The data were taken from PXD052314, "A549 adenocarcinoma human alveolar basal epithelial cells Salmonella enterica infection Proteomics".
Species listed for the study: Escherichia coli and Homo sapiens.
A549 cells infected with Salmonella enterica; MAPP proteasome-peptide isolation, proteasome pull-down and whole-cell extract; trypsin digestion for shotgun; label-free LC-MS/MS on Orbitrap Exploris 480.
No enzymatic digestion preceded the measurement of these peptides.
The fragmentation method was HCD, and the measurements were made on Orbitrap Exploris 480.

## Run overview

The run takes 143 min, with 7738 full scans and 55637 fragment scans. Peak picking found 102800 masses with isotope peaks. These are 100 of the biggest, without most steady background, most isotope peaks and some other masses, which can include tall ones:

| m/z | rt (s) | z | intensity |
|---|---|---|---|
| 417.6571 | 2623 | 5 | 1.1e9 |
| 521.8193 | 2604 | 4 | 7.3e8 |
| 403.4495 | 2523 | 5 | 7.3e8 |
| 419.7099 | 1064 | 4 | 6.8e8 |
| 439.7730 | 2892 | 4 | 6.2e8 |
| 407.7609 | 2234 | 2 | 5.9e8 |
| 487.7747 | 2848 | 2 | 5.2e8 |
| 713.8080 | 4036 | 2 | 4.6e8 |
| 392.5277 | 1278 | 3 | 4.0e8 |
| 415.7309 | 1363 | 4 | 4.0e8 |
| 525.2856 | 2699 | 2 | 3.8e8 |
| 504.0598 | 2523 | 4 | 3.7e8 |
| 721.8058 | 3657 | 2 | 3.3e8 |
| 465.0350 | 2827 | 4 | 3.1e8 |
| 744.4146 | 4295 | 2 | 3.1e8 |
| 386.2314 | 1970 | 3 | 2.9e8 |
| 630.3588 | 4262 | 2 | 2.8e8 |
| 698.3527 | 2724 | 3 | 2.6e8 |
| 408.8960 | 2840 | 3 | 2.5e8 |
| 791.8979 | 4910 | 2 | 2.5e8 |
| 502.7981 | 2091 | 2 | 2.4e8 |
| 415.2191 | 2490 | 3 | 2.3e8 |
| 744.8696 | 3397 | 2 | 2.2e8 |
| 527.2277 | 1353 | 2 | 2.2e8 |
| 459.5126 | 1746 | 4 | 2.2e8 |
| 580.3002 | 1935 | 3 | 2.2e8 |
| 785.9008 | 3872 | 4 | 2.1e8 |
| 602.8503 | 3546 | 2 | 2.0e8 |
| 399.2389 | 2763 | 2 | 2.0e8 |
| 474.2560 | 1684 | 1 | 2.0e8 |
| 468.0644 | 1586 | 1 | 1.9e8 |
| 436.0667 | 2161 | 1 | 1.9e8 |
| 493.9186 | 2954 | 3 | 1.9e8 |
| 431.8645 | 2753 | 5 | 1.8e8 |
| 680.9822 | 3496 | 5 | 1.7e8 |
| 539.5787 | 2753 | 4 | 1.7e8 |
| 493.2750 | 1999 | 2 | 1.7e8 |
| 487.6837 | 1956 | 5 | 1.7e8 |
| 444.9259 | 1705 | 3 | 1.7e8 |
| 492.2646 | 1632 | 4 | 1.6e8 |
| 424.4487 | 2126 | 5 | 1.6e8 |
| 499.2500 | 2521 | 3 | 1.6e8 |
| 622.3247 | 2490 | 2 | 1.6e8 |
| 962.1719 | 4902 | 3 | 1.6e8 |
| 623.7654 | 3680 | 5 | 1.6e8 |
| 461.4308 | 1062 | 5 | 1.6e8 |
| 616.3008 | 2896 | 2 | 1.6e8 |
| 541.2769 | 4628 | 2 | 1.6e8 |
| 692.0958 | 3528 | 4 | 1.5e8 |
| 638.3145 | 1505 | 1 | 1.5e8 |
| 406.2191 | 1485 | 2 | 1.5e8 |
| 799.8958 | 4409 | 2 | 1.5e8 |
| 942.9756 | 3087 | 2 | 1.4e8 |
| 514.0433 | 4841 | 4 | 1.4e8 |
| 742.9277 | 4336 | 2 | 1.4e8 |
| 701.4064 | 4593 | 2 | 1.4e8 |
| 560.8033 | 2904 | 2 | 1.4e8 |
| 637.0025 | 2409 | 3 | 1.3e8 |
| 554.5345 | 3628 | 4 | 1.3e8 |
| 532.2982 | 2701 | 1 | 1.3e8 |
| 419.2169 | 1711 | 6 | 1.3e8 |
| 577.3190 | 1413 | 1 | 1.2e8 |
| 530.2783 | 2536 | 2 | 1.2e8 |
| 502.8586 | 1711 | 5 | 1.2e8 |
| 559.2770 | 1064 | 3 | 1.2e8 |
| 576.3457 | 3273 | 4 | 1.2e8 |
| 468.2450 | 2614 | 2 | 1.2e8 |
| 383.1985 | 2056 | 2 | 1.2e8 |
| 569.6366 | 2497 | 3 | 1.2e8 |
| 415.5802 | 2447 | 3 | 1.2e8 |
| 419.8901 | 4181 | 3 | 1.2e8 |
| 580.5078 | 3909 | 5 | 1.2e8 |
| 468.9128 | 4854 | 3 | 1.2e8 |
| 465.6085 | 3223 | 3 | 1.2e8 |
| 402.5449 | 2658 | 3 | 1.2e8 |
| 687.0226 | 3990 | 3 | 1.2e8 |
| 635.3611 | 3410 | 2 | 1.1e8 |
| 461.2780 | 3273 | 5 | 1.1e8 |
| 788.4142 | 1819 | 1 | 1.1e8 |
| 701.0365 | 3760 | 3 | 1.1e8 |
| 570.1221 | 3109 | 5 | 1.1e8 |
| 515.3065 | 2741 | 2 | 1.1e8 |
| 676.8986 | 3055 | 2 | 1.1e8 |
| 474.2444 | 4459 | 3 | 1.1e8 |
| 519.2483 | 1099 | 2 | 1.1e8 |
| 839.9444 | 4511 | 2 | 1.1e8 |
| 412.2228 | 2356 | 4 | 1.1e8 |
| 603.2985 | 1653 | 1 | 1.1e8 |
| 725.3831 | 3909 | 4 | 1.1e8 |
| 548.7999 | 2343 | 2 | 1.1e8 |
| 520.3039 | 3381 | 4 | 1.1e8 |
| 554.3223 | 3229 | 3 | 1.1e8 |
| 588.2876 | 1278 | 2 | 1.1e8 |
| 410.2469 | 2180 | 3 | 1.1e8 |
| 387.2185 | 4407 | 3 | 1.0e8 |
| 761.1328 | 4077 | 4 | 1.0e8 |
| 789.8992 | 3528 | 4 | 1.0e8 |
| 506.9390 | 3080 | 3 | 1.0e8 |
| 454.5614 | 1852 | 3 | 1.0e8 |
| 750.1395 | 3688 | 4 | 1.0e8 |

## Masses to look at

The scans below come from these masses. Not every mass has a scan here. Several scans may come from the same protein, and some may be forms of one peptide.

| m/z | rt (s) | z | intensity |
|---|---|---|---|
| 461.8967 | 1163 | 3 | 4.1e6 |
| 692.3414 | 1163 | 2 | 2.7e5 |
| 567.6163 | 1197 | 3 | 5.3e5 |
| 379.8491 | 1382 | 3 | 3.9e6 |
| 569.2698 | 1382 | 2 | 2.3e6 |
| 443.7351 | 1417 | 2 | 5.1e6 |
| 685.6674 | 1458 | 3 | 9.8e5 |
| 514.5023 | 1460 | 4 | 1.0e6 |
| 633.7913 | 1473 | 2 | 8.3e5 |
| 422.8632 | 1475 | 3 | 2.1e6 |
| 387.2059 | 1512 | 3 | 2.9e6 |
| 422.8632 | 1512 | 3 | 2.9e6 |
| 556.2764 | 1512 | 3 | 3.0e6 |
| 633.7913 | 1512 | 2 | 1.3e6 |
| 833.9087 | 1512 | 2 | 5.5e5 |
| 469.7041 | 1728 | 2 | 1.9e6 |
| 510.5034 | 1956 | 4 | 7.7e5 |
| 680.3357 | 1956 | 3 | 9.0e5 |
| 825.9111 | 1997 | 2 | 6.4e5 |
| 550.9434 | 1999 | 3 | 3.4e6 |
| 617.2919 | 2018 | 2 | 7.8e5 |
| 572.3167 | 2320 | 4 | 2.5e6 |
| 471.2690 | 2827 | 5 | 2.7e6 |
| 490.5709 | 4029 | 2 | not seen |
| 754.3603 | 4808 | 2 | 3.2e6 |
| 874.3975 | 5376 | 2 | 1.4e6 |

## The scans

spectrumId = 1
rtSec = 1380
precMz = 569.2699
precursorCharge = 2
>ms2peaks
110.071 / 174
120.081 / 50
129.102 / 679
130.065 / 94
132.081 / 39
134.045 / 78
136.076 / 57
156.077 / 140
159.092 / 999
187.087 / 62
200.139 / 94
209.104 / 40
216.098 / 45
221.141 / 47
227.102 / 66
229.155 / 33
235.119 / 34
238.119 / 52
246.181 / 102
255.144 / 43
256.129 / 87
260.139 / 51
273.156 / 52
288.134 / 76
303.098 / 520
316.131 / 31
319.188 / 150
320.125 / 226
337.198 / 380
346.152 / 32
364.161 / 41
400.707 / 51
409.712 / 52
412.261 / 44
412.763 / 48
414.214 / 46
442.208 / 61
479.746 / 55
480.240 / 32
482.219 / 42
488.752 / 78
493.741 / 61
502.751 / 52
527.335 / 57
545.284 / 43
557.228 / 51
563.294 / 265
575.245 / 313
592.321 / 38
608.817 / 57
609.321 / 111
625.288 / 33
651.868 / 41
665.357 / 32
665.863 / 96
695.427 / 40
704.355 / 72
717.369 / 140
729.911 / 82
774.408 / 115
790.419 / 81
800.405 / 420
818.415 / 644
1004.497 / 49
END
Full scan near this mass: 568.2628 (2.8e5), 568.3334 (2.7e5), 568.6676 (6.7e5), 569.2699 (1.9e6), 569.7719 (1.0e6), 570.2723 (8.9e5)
Peptide call: KAHPEPGTWD - very high
Annotation:
- y1, 134.045
- y2, 320.125
- y5, 575.245
- b2, 200.139
- b3, 337.198
- b5, 563.294
- b7, 717.369
- b8, 818.415
- b8²⁺, 409.712
- b9, 1004.497
- b9²⁺, 502.751
- b3-H2O, 319.188
- b5-H2O, 545.284
- b8-H2O, 800.405
- b8-H2O²⁺, 400.707
- b9-H2O²⁺, 493.741
- a8, 790.419
- int. AH, 209.104
- int. PE, 227.102
- int. HP, 235.119
- int. PGT-H2O, 238.119
- int. PGT, 256.129
- int. TW-CO, 260.139
- int. TW, 288.134
- int. HPE-H2O, 346.152
- int. HPE, 364.161
- int. PGTW, 442.208
- immonium H, 110.071
- immonium W, 159.092

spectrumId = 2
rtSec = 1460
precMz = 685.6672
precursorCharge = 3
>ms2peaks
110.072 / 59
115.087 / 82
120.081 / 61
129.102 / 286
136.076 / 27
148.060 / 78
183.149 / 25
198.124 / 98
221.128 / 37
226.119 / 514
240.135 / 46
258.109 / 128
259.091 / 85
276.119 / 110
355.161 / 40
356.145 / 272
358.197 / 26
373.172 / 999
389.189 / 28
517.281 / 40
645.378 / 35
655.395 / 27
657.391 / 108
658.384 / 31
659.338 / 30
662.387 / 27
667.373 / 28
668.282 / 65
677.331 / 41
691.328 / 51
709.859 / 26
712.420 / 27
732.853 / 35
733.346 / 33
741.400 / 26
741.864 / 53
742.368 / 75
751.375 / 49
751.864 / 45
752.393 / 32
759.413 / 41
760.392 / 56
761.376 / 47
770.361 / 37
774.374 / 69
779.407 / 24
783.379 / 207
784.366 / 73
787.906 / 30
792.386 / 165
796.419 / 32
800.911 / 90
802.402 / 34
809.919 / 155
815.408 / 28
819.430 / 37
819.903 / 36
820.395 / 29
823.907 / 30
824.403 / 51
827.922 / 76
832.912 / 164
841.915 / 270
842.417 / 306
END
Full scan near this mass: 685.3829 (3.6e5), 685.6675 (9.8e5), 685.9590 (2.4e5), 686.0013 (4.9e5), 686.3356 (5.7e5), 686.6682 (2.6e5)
Peptide call: KEMKKNPM(+15.99)TNYTTVPQE - very high
Annotation:
- y1, 148.060
- y2, 276.119
- y3, 373.172
- b3, 389.189
- b4, 517.281
- b5, 645.378
- b6, 759.413
- b11²⁺, 691.328
- b12²⁺, 741.864
- b13²⁺, 792.386
- b14²⁺, 841.915
- y2-H2O, 258.109
- y2-NH3, 259.091
- y3-H2O, 355.161
- y3-NH3, 356.145
- b2-H2O, 240.135
- b6-H2O, 741.400
- b12-H2O²⁺, 732.853
- b12-NH3²⁺, 733.346
- b13-H2O²⁺, 783.379
- b14-H2O²⁺, 832.912
- int. PQ-CO, 198.124
- int. PQ, 226.119
- immonium Y, 136.076
- b12²⁺ 13C, 742.368
- b14²⁺ 13C, 842.417

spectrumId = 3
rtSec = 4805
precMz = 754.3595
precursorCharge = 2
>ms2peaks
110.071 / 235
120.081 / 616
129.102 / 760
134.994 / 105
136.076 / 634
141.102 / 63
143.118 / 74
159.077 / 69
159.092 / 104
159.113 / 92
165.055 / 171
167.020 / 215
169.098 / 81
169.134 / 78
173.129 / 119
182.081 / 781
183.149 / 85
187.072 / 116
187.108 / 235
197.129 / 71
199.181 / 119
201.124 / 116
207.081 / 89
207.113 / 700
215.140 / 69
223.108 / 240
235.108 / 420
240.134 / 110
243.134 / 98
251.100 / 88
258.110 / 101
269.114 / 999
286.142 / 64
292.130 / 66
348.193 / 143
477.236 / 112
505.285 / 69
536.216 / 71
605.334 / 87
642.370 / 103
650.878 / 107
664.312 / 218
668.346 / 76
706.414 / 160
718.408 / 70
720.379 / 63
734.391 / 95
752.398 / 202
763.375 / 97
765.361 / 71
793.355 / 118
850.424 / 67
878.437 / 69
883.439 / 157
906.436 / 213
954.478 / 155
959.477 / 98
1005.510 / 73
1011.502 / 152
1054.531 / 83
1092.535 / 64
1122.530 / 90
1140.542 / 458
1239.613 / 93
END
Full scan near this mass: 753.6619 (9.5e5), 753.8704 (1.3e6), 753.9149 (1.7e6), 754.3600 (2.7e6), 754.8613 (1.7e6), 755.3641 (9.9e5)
Peptide call: SFLEKFMAGEVSY - very high
Annotation:
- y1, 182.081
- y2, 269.114
- b2, 235.108
- b3, 348.193
- b4, 477.236
- b5, 605.334
- b6, 752.398
- b7, 883.439
- b8, 954.478
- b9, 1011.502
- b10, 1140.542
- b11, 1239.613
- y2-H2O, 251.100
- b6-H2O, 734.391
- b10-H2O, 1122.530
- a2, 207.113
- int. GE-CO, 159.077
- int. VS-CO, 159.113
- int. VS-H2O, 169.098
- int. GE, 187.072
- int. VS, 187.108
- int. LE-CO, 215.140
- int. LE, 243.134
- int. AGE, 258.110
- int. GEV, 286.142
- immonium F, 120.081
- immonium Y, 136.076

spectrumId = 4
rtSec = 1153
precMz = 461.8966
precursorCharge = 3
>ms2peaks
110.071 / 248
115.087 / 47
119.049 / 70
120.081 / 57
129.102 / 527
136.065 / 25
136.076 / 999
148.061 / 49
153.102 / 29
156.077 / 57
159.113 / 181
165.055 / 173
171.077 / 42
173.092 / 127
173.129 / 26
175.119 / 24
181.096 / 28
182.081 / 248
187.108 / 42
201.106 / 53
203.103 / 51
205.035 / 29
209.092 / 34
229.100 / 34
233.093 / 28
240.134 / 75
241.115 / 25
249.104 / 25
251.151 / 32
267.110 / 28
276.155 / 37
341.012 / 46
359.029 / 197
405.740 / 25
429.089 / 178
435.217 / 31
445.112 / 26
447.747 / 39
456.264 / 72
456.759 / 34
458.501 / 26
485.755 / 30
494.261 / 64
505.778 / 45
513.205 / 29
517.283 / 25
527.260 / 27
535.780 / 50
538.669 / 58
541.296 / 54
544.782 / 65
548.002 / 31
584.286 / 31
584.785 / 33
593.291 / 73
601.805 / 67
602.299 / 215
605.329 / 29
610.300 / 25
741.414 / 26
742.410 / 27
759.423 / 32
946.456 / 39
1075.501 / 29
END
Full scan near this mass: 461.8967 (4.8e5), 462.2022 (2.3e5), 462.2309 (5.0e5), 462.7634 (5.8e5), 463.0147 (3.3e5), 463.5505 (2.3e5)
Peptide call: KEMKKNPMTNY - very high
Annotation:
- y1, 182.081
- b4, 517.283
- b6, 759.423
- b8²⁺, 494.261
- b9²⁺, 544.782
- b10²⁺, 601.805
- b2-H2O, 240.134
- b2-NH3, 241.115
- b6-H2O, 741.414
- b8-NH3²⁺, 485.755
- b9-H2O²⁺, 535.780
- b10-NH3²⁺, 593.291
- immonium Y, 136.076

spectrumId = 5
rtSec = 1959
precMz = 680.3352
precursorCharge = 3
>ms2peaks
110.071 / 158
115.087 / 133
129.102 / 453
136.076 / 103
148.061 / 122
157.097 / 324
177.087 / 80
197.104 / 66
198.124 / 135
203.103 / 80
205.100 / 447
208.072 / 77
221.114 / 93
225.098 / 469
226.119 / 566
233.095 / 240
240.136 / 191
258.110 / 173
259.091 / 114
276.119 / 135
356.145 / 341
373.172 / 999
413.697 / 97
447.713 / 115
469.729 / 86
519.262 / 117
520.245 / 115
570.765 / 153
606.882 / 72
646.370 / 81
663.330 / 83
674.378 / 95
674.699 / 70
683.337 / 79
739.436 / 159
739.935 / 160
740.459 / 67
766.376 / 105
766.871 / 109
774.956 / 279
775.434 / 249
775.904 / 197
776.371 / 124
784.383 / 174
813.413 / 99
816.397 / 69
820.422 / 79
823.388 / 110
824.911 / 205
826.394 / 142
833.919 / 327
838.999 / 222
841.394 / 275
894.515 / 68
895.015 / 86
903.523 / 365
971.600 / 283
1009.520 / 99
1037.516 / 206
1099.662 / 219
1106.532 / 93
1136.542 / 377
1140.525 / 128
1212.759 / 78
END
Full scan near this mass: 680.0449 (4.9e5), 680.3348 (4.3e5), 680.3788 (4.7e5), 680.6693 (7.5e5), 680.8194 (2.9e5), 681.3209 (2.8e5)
Against scan 2, this peptide measures about 16.00 Da lighter. The peaks in common include scan 2's y1, y2 and y3. Moved by the same mass, divided by the ion's charge: scan 2's b11²⁺ to 683.337, b13²⁺ to 784.383, b14²⁺ to 833.919.
Peptide call: KEMKKNPMTNYTTVPQE - high
Annotation:
- y1, 148.061
- y2, 276.119
- y3, 373.172
- b11²⁺, 683.337
- b13²⁺, 784.383
- b14²⁺, 833.919
- y2-H2O, 258.110
- y2-NH3, 259.091
- y3-NH3, 356.145
- b2-H2O, 240.136
- b14-H2O²⁺, 824.911
- immonium Y, 136.076

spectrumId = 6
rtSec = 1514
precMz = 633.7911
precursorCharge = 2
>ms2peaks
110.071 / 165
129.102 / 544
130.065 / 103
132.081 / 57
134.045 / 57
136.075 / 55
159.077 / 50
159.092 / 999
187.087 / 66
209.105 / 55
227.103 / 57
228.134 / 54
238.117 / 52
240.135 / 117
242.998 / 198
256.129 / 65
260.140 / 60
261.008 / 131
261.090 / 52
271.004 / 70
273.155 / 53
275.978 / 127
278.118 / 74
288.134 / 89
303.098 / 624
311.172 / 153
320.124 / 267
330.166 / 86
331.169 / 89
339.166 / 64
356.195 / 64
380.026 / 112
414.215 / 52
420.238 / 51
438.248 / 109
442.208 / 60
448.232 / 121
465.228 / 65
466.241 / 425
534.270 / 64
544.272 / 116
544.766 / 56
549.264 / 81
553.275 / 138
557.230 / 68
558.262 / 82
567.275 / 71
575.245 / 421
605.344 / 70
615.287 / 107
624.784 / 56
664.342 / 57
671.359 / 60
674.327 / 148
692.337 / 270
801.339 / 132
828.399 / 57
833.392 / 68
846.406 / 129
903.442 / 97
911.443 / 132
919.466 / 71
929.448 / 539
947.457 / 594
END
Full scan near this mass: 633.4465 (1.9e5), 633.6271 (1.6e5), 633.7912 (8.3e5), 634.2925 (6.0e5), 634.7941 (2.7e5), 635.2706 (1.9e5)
Against scan 1, this peptide measures about 129.04 Da heavier. Recurring here: scan 1's y1, y2 and y5. Moved by the same mass, divided by the ion's charge: scan 1's b3 to 466.241 (b4 here), b5 to 692.337 (b6 here), b7 to 846.406 (b8 here), b8 to 947.457 (b9 here), b9²⁺ to 567.275 (b10²⁺ here).
Peptide call: EKAHPEPGTWD - very high
Annotation:
- y1, 134.045
- y2, 320.124
- y5, 575.245
- y7, 801.339
- b4, 466.241
- b6, 692.337
- b8, 846.406
- b9, 947.457
- b10²⁺, 567.275
- y5-H2O, 557.230
- b2-H2O, 240.135
- b3-H2O, 311.172
- b4-H2O, 448.232
- b6-H2O, 674.327
- b8-H2O, 828.399
- b9-H2O, 929.448
- b9-H2O²⁺, 465.228
- b10-H2O²⁺, 558.262
- a4, 438.248
- a6, 664.342
- a9, 919.466
- precursor-H2O²⁺, 624.784
- int. GT, 159.077
- int. AH, 209.105
- int. PE, 227.103
- int. PGT-H2O, 238.117
- int. PGT, 256.129
- int. TW-CO, 260.140
- int. TW, 288.134
- int. PGTW, 442.208
- immonium H, 110.071
- immonium W, 159.092

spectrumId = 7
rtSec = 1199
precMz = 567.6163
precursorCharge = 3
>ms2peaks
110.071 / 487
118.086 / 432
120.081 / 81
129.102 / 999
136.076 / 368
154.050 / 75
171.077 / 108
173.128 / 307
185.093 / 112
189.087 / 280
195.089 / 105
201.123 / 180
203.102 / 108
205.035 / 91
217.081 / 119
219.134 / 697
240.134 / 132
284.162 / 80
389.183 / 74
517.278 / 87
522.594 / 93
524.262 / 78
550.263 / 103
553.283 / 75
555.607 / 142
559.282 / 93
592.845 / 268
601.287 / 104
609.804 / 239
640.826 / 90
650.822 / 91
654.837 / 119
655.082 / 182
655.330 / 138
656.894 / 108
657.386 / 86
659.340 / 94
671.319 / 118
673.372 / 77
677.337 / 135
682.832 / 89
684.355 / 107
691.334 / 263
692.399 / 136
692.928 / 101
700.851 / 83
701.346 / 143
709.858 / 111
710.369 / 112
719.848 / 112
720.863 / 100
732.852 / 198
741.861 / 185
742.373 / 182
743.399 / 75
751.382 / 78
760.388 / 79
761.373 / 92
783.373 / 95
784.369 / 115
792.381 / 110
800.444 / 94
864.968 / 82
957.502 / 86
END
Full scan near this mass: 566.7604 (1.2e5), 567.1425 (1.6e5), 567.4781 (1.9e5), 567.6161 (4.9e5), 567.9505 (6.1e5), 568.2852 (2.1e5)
Compared with scan 2, this peptide measures about 354.15 Da lighter. Shared peaks include scan 2's b3, b4, b11²⁺, b12²⁺ and b13²⁺.
Peptide call: KEMKKNPM(+15.99)TNYTTV - high
Annotation:
- y1, 118.086
- y2, 219.134
- b3, 389.183
- b4, 517.278
- b10²⁺, 609.804
- b11²⁺, 691.334
- b12²⁺, 741.861
- b13²⁺, 792.381
- y2-H2O, 201.123
- b2-H2O, 240.134
- b10-NH3²⁺, 601.287
- b11-NH3²⁺, 682.832
- b12-H2O²⁺, 732.852
- b13-H2O²⁺, 783.373
- immonium Y, 136.076

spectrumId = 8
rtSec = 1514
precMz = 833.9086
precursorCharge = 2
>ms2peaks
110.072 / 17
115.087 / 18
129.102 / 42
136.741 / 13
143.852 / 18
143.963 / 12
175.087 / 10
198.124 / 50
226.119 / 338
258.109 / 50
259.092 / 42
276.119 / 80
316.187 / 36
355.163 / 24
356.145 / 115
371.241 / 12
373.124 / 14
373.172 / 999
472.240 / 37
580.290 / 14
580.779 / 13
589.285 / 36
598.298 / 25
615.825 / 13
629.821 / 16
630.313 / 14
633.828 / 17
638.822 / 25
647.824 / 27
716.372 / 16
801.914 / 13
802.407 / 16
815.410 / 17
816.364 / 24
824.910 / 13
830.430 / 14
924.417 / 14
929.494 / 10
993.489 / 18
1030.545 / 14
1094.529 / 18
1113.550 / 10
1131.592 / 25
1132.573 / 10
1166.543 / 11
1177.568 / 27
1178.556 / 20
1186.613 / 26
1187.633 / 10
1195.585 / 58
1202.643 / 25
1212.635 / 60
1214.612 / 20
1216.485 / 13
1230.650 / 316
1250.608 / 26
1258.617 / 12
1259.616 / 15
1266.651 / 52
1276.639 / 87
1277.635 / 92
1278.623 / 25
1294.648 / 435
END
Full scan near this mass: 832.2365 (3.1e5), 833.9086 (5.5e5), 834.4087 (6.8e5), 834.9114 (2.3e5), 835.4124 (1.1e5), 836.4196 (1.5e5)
Compared with scan 2, the neutral mass is about 388.18 Da lighter. Recurring here: that scan's y2 and y3. Moved by the same mass, divided by the ion's charge: scan 2's b6 to 371.241 (b3 here), b13²⁺ to 598.298 (b10²⁺ here), b14²⁺ to 647.824 (b11²⁺ here).
Peptide call: KKNPM(+15.99)TNYTTVPQE - very high
Annotation:
- y2, 276.119
- y3, 373.172
- y4, 472.240
- b3, 371.241
- b6, 716.372
- b7, 830.430
- b8, 993.489
- b9, 1094.529
- b10, 1195.585
- b10²⁺, 598.298
- b11, 1294.648
- b11²⁺, 647.824
- y2-H2O, 258.109
- y2-NH3, 259.092
- y3-H2O, 355.163
- y3-NH3, 356.145
- b10-H2O, 1177.568
- b10-NH3, 1178.556
- b10-H2O²⁺, 589.285
- b11-CH4SO, 1230.650
- b11-H2O, 1276.639
- b11-NH3, 1277.635
- b11-H2O²⁺, 638.822
- a11, 1266.651
- precursor-CH4SO²⁺, 801.914
- precursor-H2O²⁺, 824.910
- int. PQ-CO, 198.124
- int. PQ, 226.119

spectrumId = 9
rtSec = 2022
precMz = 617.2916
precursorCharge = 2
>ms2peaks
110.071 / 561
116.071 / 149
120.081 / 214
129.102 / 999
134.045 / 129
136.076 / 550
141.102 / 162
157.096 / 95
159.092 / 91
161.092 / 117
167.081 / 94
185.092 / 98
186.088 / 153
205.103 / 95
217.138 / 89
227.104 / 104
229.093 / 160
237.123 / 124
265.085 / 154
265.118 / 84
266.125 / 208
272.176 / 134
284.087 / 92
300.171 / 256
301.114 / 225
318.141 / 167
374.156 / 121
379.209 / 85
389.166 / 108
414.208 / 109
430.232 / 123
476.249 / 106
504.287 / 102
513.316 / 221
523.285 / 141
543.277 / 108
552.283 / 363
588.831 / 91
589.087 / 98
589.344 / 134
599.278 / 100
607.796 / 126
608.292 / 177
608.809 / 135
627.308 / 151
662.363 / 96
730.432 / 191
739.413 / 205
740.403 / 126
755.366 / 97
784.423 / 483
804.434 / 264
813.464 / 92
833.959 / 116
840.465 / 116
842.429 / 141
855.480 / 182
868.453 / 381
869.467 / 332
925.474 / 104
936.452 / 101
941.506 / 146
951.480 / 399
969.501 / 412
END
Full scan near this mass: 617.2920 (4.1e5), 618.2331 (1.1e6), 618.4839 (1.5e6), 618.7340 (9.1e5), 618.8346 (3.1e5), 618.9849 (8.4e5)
Peptide call: VGRSLPEETMD - very high
Annotation:
- y1, 134.045
- y2, 265.085
- b2, 157.096
- b5, 513.316
- b7, 739.413
- b8, 868.453
- b9, 969.501
- b9-H2O, 951.480
- b9-H2O²⁺, 476.249
- a2, 129.102
- a9, 941.506
- precursor-H2O²⁺, 608.292

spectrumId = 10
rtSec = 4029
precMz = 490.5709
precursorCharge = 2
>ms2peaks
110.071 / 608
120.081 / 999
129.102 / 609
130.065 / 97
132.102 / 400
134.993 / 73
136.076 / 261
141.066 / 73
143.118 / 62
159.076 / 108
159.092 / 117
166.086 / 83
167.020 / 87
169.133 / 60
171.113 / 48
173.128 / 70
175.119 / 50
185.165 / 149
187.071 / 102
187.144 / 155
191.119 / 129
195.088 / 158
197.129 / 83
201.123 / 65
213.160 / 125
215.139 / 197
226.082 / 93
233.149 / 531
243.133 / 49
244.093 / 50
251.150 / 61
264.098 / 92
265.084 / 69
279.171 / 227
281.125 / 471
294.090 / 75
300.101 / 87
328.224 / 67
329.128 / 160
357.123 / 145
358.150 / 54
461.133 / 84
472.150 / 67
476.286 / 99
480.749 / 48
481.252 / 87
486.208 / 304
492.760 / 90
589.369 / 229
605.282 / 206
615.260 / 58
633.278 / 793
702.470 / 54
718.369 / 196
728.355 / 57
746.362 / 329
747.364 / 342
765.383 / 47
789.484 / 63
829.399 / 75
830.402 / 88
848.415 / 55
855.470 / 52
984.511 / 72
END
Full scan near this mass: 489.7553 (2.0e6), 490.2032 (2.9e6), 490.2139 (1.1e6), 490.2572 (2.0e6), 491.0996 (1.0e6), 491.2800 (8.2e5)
Peptide call: unassigned

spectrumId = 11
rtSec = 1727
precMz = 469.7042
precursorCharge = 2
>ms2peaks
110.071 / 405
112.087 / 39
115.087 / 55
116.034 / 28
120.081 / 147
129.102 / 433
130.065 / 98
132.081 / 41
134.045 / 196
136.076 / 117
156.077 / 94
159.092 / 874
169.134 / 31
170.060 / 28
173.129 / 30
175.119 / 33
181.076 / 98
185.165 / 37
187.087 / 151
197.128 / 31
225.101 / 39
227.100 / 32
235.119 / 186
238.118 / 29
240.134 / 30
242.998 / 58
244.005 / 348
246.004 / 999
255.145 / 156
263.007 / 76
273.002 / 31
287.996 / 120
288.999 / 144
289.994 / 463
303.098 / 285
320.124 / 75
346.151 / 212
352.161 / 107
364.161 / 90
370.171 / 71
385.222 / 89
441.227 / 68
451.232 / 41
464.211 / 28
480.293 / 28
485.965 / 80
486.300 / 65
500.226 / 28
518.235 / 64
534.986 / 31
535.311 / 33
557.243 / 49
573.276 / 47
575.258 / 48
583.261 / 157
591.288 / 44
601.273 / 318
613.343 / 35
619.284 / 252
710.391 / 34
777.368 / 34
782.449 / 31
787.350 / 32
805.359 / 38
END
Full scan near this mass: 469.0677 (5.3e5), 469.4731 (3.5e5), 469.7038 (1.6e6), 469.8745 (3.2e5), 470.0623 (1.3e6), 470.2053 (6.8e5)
Relative to scan 1, the neutral mass is about 199.13 Da lighter. The peaks in common include that scan's y1 and y2. Shifted by that mass: scan 1's b5 to 364.161 (b3 here), b7 to 518.235 (b5 here), b8 to 619.284 (b6 here), b9 to 805.359 (b7 here).
Peptide call: HPEPGTWD - very high
Annotation:
- y1, 134.045
- y2, 320.124
- b2, 235.119
- b3, 364.161
- b5, 518.235
- b6, 619.284
- b7, 805.359
- y1-H2O, 116.034
- b3-H2O, 346.151
- b5-H2O, 500.226
- b6-H2O, 601.273
- b7-H2O, 787.350
- a6, 591.288
- a7, 777.368
- immonium H, 110.071
- immonium W, 159.092

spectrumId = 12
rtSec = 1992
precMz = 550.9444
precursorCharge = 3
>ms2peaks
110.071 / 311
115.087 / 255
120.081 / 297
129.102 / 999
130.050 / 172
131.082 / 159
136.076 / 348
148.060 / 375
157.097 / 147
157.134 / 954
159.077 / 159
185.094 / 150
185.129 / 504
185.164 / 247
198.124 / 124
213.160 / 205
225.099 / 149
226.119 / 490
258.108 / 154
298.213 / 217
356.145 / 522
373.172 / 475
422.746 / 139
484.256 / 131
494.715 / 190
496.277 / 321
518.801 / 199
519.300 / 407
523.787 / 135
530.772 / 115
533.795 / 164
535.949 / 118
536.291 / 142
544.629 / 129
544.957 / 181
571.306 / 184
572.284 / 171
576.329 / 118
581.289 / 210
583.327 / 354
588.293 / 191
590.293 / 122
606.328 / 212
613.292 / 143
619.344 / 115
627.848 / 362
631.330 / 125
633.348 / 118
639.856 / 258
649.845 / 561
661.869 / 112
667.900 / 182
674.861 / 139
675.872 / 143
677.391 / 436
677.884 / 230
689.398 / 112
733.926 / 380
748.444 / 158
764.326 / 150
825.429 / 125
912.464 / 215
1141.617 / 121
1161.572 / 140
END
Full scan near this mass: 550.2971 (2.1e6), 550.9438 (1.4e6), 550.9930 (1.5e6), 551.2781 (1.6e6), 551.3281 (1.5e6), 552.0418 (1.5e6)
Against scan 5, this peptide measures about 388.17 Da lighter. Recurring here: scan 5's y1 and y3. Shifted by that mass, divided by the ion's charge: scan 5's b13²⁺ to 590.293 (b10²⁺ here).
Peptide call: KKNPMTNYTTVPQE - high
Annotation:
- y1, 148.060
- y3, 373.172
- b2²⁺, 129.102
- b10²⁺, 590.293
- y1-H2O, 130.050
- y2-H2O, 258.108
- y3-NH3, 356.145
- b9-H2O²⁺, 530.772
- b10-H2O, 1161.572
- b10-H2O²⁺, 581.289
- immonium Y, 136.076

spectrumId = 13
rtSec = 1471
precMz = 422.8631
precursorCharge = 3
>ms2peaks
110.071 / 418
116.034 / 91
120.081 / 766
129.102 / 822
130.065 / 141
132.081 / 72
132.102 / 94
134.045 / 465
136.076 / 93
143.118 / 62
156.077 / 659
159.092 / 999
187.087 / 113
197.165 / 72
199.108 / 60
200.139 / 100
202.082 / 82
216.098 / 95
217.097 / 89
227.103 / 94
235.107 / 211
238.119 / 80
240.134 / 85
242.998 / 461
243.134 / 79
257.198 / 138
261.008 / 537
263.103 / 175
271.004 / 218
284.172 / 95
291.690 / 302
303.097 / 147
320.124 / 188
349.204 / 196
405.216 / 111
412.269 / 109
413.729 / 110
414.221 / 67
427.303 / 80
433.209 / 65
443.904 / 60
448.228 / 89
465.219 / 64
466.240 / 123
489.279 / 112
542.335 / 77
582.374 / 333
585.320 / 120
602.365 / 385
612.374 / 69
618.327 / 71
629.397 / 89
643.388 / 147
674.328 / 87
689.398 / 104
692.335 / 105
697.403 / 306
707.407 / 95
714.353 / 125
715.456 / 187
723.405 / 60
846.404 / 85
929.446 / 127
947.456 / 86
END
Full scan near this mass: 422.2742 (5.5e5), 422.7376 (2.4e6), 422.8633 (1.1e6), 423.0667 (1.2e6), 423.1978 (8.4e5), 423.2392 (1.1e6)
Same neutral mass as scan 6, at another charge. The peaks in common include that scan's b4, b6, b8, b9, y1 and y2.
Peptide call: EKAHPEPGTWD - very high
Annotation:
- y1, 134.045
- y2, 320.124
- b4, 466.240
- b6, 692.335
- b8, 846.404
- b9, 947.456
- y1-H2O, 116.034
- b2-H2O, 240.134
- b4-H2O, 448.228
- b6-H2O, 674.328
- b9-H2O, 929.446
- immonium H, 110.071
- immonium W, 159.092

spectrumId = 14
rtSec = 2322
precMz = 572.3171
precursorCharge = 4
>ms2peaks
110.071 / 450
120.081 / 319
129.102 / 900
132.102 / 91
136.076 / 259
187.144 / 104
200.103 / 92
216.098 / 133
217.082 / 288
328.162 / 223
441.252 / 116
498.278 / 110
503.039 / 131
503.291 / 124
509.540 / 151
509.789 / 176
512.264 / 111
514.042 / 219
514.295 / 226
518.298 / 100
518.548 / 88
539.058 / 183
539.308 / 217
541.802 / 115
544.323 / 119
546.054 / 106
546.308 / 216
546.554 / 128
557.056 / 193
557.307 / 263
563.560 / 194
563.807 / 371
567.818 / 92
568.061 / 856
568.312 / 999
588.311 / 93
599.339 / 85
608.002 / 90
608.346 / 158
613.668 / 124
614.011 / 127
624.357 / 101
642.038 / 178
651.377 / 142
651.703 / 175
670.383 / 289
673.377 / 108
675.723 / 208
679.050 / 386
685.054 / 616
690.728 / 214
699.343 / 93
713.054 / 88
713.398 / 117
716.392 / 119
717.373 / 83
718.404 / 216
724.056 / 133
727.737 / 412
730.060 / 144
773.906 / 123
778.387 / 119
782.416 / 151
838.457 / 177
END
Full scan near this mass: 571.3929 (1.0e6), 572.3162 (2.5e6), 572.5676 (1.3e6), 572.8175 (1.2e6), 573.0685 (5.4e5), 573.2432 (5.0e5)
Peptide call: no confident match

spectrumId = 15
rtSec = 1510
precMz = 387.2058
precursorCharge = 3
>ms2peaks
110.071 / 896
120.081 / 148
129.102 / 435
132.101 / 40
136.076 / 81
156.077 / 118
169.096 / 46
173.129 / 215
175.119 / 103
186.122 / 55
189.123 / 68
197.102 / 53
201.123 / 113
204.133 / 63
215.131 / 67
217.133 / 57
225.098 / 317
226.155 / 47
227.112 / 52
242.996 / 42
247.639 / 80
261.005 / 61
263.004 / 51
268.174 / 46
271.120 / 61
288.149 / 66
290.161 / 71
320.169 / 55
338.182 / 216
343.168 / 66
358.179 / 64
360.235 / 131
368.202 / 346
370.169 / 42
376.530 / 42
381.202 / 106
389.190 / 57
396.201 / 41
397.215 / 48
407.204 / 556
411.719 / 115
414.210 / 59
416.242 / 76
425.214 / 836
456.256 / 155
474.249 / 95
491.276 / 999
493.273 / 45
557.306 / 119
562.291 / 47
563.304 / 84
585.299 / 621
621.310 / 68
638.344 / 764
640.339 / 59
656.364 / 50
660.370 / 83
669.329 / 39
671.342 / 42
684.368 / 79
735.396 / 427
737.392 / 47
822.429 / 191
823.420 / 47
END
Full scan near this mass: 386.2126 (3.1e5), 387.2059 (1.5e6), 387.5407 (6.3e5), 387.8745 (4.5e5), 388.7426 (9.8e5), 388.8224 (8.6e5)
Peptide call: HSISPFMRKG - very high
Annotation:
- y2, 204.133
- y3, 360.235
- y4, 491.276
- y5, 638.344
- y6, 735.396
- y6²⁺, 368.202
- y7, 822.429
- y7²⁺, 411.719
- b2, 225.098
- b3, 338.182
- b4, 425.214
- b6, 669.329
- y2-H2O, 186.122
- y4-NH3, 474.249
- b3-H2O, 320.169
- b4-H2O, 407.204
- a2, 197.102
- precursor-H2O³⁺, 381.202
- int. SI-CO, 173.129
- int. SI, 201.123
- int. MR, 288.149
- int. MRK, 416.242
- immonium H, 110.071
- immonium F, 120.081

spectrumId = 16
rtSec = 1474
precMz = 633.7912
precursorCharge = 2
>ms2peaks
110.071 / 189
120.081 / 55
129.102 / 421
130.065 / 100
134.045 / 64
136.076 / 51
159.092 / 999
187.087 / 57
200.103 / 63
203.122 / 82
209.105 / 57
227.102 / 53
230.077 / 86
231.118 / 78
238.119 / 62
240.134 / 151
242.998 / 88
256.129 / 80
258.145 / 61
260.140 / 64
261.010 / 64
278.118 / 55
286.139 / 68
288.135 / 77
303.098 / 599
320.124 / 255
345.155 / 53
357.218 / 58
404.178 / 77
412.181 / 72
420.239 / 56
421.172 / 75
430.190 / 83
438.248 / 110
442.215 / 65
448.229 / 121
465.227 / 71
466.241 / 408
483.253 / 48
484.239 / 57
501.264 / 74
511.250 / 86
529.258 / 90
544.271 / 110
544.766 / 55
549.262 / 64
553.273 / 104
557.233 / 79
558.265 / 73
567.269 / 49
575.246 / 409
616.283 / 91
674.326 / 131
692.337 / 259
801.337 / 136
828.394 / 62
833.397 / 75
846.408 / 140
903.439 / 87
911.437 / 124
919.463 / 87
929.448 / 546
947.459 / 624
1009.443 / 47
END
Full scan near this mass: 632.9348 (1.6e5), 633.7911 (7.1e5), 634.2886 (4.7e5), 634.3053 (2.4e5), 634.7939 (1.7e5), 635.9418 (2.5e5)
The same precursor as scan 6. The peaks in common include that scan's b6, b8, b9, b10²⁺, y1, y2, y5 and y7.
Peptide call: EKAHPEPGTWD - very high
Annotation:
- y1, 134.045
- y2, 320.124
- y3, 421.172
- y5, 575.246
- y7, 801.337
- y9, 1009.443
- b2, 258.145
- b4, 466.241
- b6, 692.337
- b8, 846.408
- b9, 947.459
- b10²⁺, 567.269
- y5-H2O, 557.233
- b2-H2O, 240.134
- b4-H2O, 448.229
- b6-H2O, 674.326
- b8-H2O, 828.394
- b9-H2O, 929.448
- b9-H2O²⁺, 465.227
- b10-H2O²⁺, 558.265
- a4, 438.248
- a9, 919.463
- int. AH, 209.105
- int. PE, 227.102
- int. PGT-H2O, 238.119
- int. PGT, 256.129
- int. TW-CO, 260.140
- int. TW, 288.135
- int. GTW, 345.155
- immonium H, 110.071
- immonium W, 159.092

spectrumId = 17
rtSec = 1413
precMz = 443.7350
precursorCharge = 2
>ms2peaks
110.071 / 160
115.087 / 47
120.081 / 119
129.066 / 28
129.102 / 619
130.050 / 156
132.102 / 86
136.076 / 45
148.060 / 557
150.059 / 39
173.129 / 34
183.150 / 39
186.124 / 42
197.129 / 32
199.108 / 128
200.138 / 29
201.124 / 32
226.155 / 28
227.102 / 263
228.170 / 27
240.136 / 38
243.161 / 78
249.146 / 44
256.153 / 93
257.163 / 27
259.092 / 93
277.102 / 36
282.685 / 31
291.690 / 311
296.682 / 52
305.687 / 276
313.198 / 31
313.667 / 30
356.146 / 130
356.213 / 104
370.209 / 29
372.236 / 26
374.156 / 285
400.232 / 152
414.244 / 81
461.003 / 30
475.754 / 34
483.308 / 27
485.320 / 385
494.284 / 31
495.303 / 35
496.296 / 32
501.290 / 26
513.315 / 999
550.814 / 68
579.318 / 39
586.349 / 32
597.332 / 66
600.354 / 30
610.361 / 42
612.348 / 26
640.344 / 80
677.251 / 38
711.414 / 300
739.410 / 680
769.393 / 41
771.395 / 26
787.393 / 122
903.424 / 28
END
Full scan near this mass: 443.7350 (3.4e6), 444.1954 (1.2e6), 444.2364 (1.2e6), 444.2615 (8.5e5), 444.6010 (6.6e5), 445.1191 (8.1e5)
Peptide call: VGRSLPEE - very high
Annotation:
- y1, 148.060
- y2, 277.102
- y3, 374.156
- y7, 787.393
- b3, 313.198
- b4, 400.232
- b5, 513.315
- b5²⁺, 257.163
- b6²⁺, 305.687
- b7, 739.410
- b7²⁺, 370.209
- y1-H2O, 130.050
- y2-H2O, 259.092
- y3-H2O, 356.146
- b5-H2O, 495.303
- b6-H2O²⁺, 296.682
- a2, 129.102
- a4, 372.236
- a5, 485.320
- a7, 711.414
- int. SL-CO, 173.129
- int. PE-CO, 199.108
- int. SL, 201.124
- int. PE, 227.102
- int. GRSL, 414.244

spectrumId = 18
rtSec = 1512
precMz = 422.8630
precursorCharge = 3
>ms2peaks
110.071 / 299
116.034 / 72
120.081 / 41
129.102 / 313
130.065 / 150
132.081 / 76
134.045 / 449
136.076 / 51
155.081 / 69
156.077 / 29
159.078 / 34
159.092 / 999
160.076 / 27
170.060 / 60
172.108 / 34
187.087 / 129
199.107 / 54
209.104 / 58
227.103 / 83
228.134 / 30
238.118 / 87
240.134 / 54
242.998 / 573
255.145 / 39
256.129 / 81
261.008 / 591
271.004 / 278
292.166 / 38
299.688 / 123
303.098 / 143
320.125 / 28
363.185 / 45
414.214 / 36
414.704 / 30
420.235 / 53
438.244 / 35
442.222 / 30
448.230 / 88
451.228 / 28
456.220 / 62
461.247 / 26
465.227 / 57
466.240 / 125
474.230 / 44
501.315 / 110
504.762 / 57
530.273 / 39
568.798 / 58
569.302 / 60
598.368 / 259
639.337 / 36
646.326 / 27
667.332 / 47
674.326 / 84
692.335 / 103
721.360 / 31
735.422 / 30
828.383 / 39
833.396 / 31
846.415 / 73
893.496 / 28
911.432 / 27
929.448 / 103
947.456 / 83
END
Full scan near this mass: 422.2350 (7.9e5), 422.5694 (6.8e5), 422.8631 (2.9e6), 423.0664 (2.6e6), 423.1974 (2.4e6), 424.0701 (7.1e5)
The same precursor as scan 13. Recurring here: scan 13's b4, b6, b8, b9, y1 and y2.
Peptide call: EKAHPEPGTWD - very high
Annotation:
- y1, 134.045
- y2, 320.125
- b4, 466.240
- b6, 692.335
- b8, 846.415
- b9, 947.456
- b9²⁺, 474.230
- y1-H2O, 116.034
- b2-H2O, 240.134
- b4-H2O, 448.230
- b6-H2O, 674.326
- b8-H2O²⁺, 414.704
- b9-H2O, 929.448
- b9-H2O²⁺, 465.227
- a4, 438.244
- int. PGT-H2O, 238.118
- int. PGT, 256.129
- immonium H, 110.071
- immonium W, 159.092

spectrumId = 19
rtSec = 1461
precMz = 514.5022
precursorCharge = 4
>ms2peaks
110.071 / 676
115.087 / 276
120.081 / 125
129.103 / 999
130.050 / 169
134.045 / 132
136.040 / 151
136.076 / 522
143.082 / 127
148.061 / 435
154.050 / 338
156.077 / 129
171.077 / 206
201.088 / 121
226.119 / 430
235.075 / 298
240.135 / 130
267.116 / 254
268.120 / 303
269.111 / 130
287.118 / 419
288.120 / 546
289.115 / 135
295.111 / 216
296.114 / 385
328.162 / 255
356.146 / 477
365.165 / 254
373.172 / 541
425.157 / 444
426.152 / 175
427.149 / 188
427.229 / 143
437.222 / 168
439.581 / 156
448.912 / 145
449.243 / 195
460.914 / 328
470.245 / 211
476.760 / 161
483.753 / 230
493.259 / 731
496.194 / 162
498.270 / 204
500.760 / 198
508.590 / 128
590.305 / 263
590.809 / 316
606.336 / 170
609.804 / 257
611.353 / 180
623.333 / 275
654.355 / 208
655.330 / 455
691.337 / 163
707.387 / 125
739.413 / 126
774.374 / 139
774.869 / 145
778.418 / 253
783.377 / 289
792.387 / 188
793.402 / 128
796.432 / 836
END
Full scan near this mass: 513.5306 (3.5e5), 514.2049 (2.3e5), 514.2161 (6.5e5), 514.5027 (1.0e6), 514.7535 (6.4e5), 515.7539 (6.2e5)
The same neutral mass as scan 2, at another charge and at about the same time. Shared peaks include scan 2's b11²⁺, b13²⁺, y1 and y3.
Peptide call: KEMKKNPM(+15.99)TNYTTVPQE - low; KEM(+15.99)KKNPMTNYTTVPQE - low
The peaks do not settle the modification site.
Annotation for the first candidate:
- y1, 148.061
- y3, 373.172
- b10²⁺, 609.804
- b11²⁺, 691.337
- b13²⁺, 792.387
- y1-H2O, 130.050
- y3-NH3, 356.146
- b2-H2O, 240.135
- b8-H2O²⁺, 493.259
- b13-H2O²⁺, 783.377
- immonium Y, 136.076

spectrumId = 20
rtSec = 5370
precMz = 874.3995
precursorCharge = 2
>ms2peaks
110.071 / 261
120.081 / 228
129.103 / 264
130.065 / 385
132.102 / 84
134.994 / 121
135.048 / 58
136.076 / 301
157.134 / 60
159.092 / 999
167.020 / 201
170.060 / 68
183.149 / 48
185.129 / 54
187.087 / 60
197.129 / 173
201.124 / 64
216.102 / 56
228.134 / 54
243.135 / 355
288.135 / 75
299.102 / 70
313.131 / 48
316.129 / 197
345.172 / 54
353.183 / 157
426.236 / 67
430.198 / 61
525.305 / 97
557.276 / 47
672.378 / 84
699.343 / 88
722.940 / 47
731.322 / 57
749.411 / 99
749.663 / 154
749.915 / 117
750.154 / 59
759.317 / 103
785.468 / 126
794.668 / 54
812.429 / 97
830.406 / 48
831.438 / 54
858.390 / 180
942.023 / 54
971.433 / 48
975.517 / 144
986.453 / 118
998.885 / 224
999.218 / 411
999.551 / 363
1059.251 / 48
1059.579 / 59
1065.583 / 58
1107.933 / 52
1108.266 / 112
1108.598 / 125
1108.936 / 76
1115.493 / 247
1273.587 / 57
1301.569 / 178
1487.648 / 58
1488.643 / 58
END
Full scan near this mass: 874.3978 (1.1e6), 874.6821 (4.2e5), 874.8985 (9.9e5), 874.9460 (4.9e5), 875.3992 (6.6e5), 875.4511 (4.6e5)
Peptide call: GSWYQHVQEWWEL - high
Annotation:
- y1, 132.102
- b6, 759.317
- b7, 858.390
- b8, 986.453
- b9, 1115.493
- b10, 1301.569
- b11, 1487.648
- y2-H2O, 243.135
- b3-H2O, 313.131
- a6, 731.322
- immonium H, 110.071
- immonium Y, 136.076
- immonium W, 159.092
- b11 13C, 1488.643

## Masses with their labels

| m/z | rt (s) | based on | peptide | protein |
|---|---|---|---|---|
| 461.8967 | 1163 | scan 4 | KEMKKNPMTNY | SULT1A3 (or a close relative) |
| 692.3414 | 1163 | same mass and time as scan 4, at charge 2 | KEMKKNPMTNY | SULT1A3 (or a close relative) |
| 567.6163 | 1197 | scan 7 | KEMKKNPM(+15.99)TNYTTV | SULT1A3 (or a close relative) |
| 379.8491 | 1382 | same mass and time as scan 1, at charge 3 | KAHPEPGTWD | SULT1A3 |
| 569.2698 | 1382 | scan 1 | KAHPEPGTWD | SULT1A3 |
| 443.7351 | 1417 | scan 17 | VGRSLPEE | SULT1A3 (or a close relative) |
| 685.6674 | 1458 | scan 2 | KEMKKNPM(+15.99)TNYTTVPQE | SULT1A3 (or a close relative) |
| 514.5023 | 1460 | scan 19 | KEMKKNPM(+15.99)TNYTTVPQE (site uncertain) | SULT1A3 (or a close relative) |
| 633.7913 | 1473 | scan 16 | EKAHPEPGTWD | SULT1A3 |
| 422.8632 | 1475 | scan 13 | EKAHPEPGTWD | SULT1A3 |
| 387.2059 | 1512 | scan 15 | HSISPFMRKG | SULT1A3 (or a close relative) |
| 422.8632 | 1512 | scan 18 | EKAHPEPGTWD | SULT1A3 |
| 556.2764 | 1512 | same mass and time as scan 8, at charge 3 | KKNPM(+15.99)TNYTTVPQE | SULT1A3 (or a close relative) |
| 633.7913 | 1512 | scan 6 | EKAHPEPGTWD | SULT1A3 |
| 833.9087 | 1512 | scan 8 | KKNPM(+15.99)TNYTTVPQE | SULT1A3 (or a close relative) |
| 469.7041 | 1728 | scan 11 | HPEPGTWD | SULT1A3 (or a close relative) |
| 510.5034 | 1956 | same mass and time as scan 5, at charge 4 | KEMKKNPMTNYTTVPQE | SULT1A3 (or a close relative) |
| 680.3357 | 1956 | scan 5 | KEMKKNPMTNYTTVPQE | SULT1A3 (or a close relative) |
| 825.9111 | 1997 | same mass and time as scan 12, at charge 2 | KKNPMTNYTTVPQE | SULT1A3 (or a close relative) |
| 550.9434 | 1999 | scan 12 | KKNPMTNYTTVPQE | SULT1A3 (or a close relative) |
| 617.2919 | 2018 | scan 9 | VGRSLPEETMD | SULT1A3 |
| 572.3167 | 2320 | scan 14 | no label | - |
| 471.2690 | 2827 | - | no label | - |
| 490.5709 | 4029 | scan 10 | no label | - |
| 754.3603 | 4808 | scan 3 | SFLEKFMAGEVSY | SULT1A3 (or a close relative) |
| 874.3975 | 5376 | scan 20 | GSWYQHVQEWWEL | SULT1A3 (or a close relative) |

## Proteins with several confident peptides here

- Scans 1, 2, 3, 4, 5, 6, 7, 8, 9, 11, 12, 13, 15, 16, 17, 18, 19 and 20: 12 peptides of Sulfotransferase 1A3 (SULT1A3, P0DMM9). These scans cover residues 146-182, 211-221, 230-246 and 250-259 of its 295 residues. 9 of the peptides could also come from a close relative.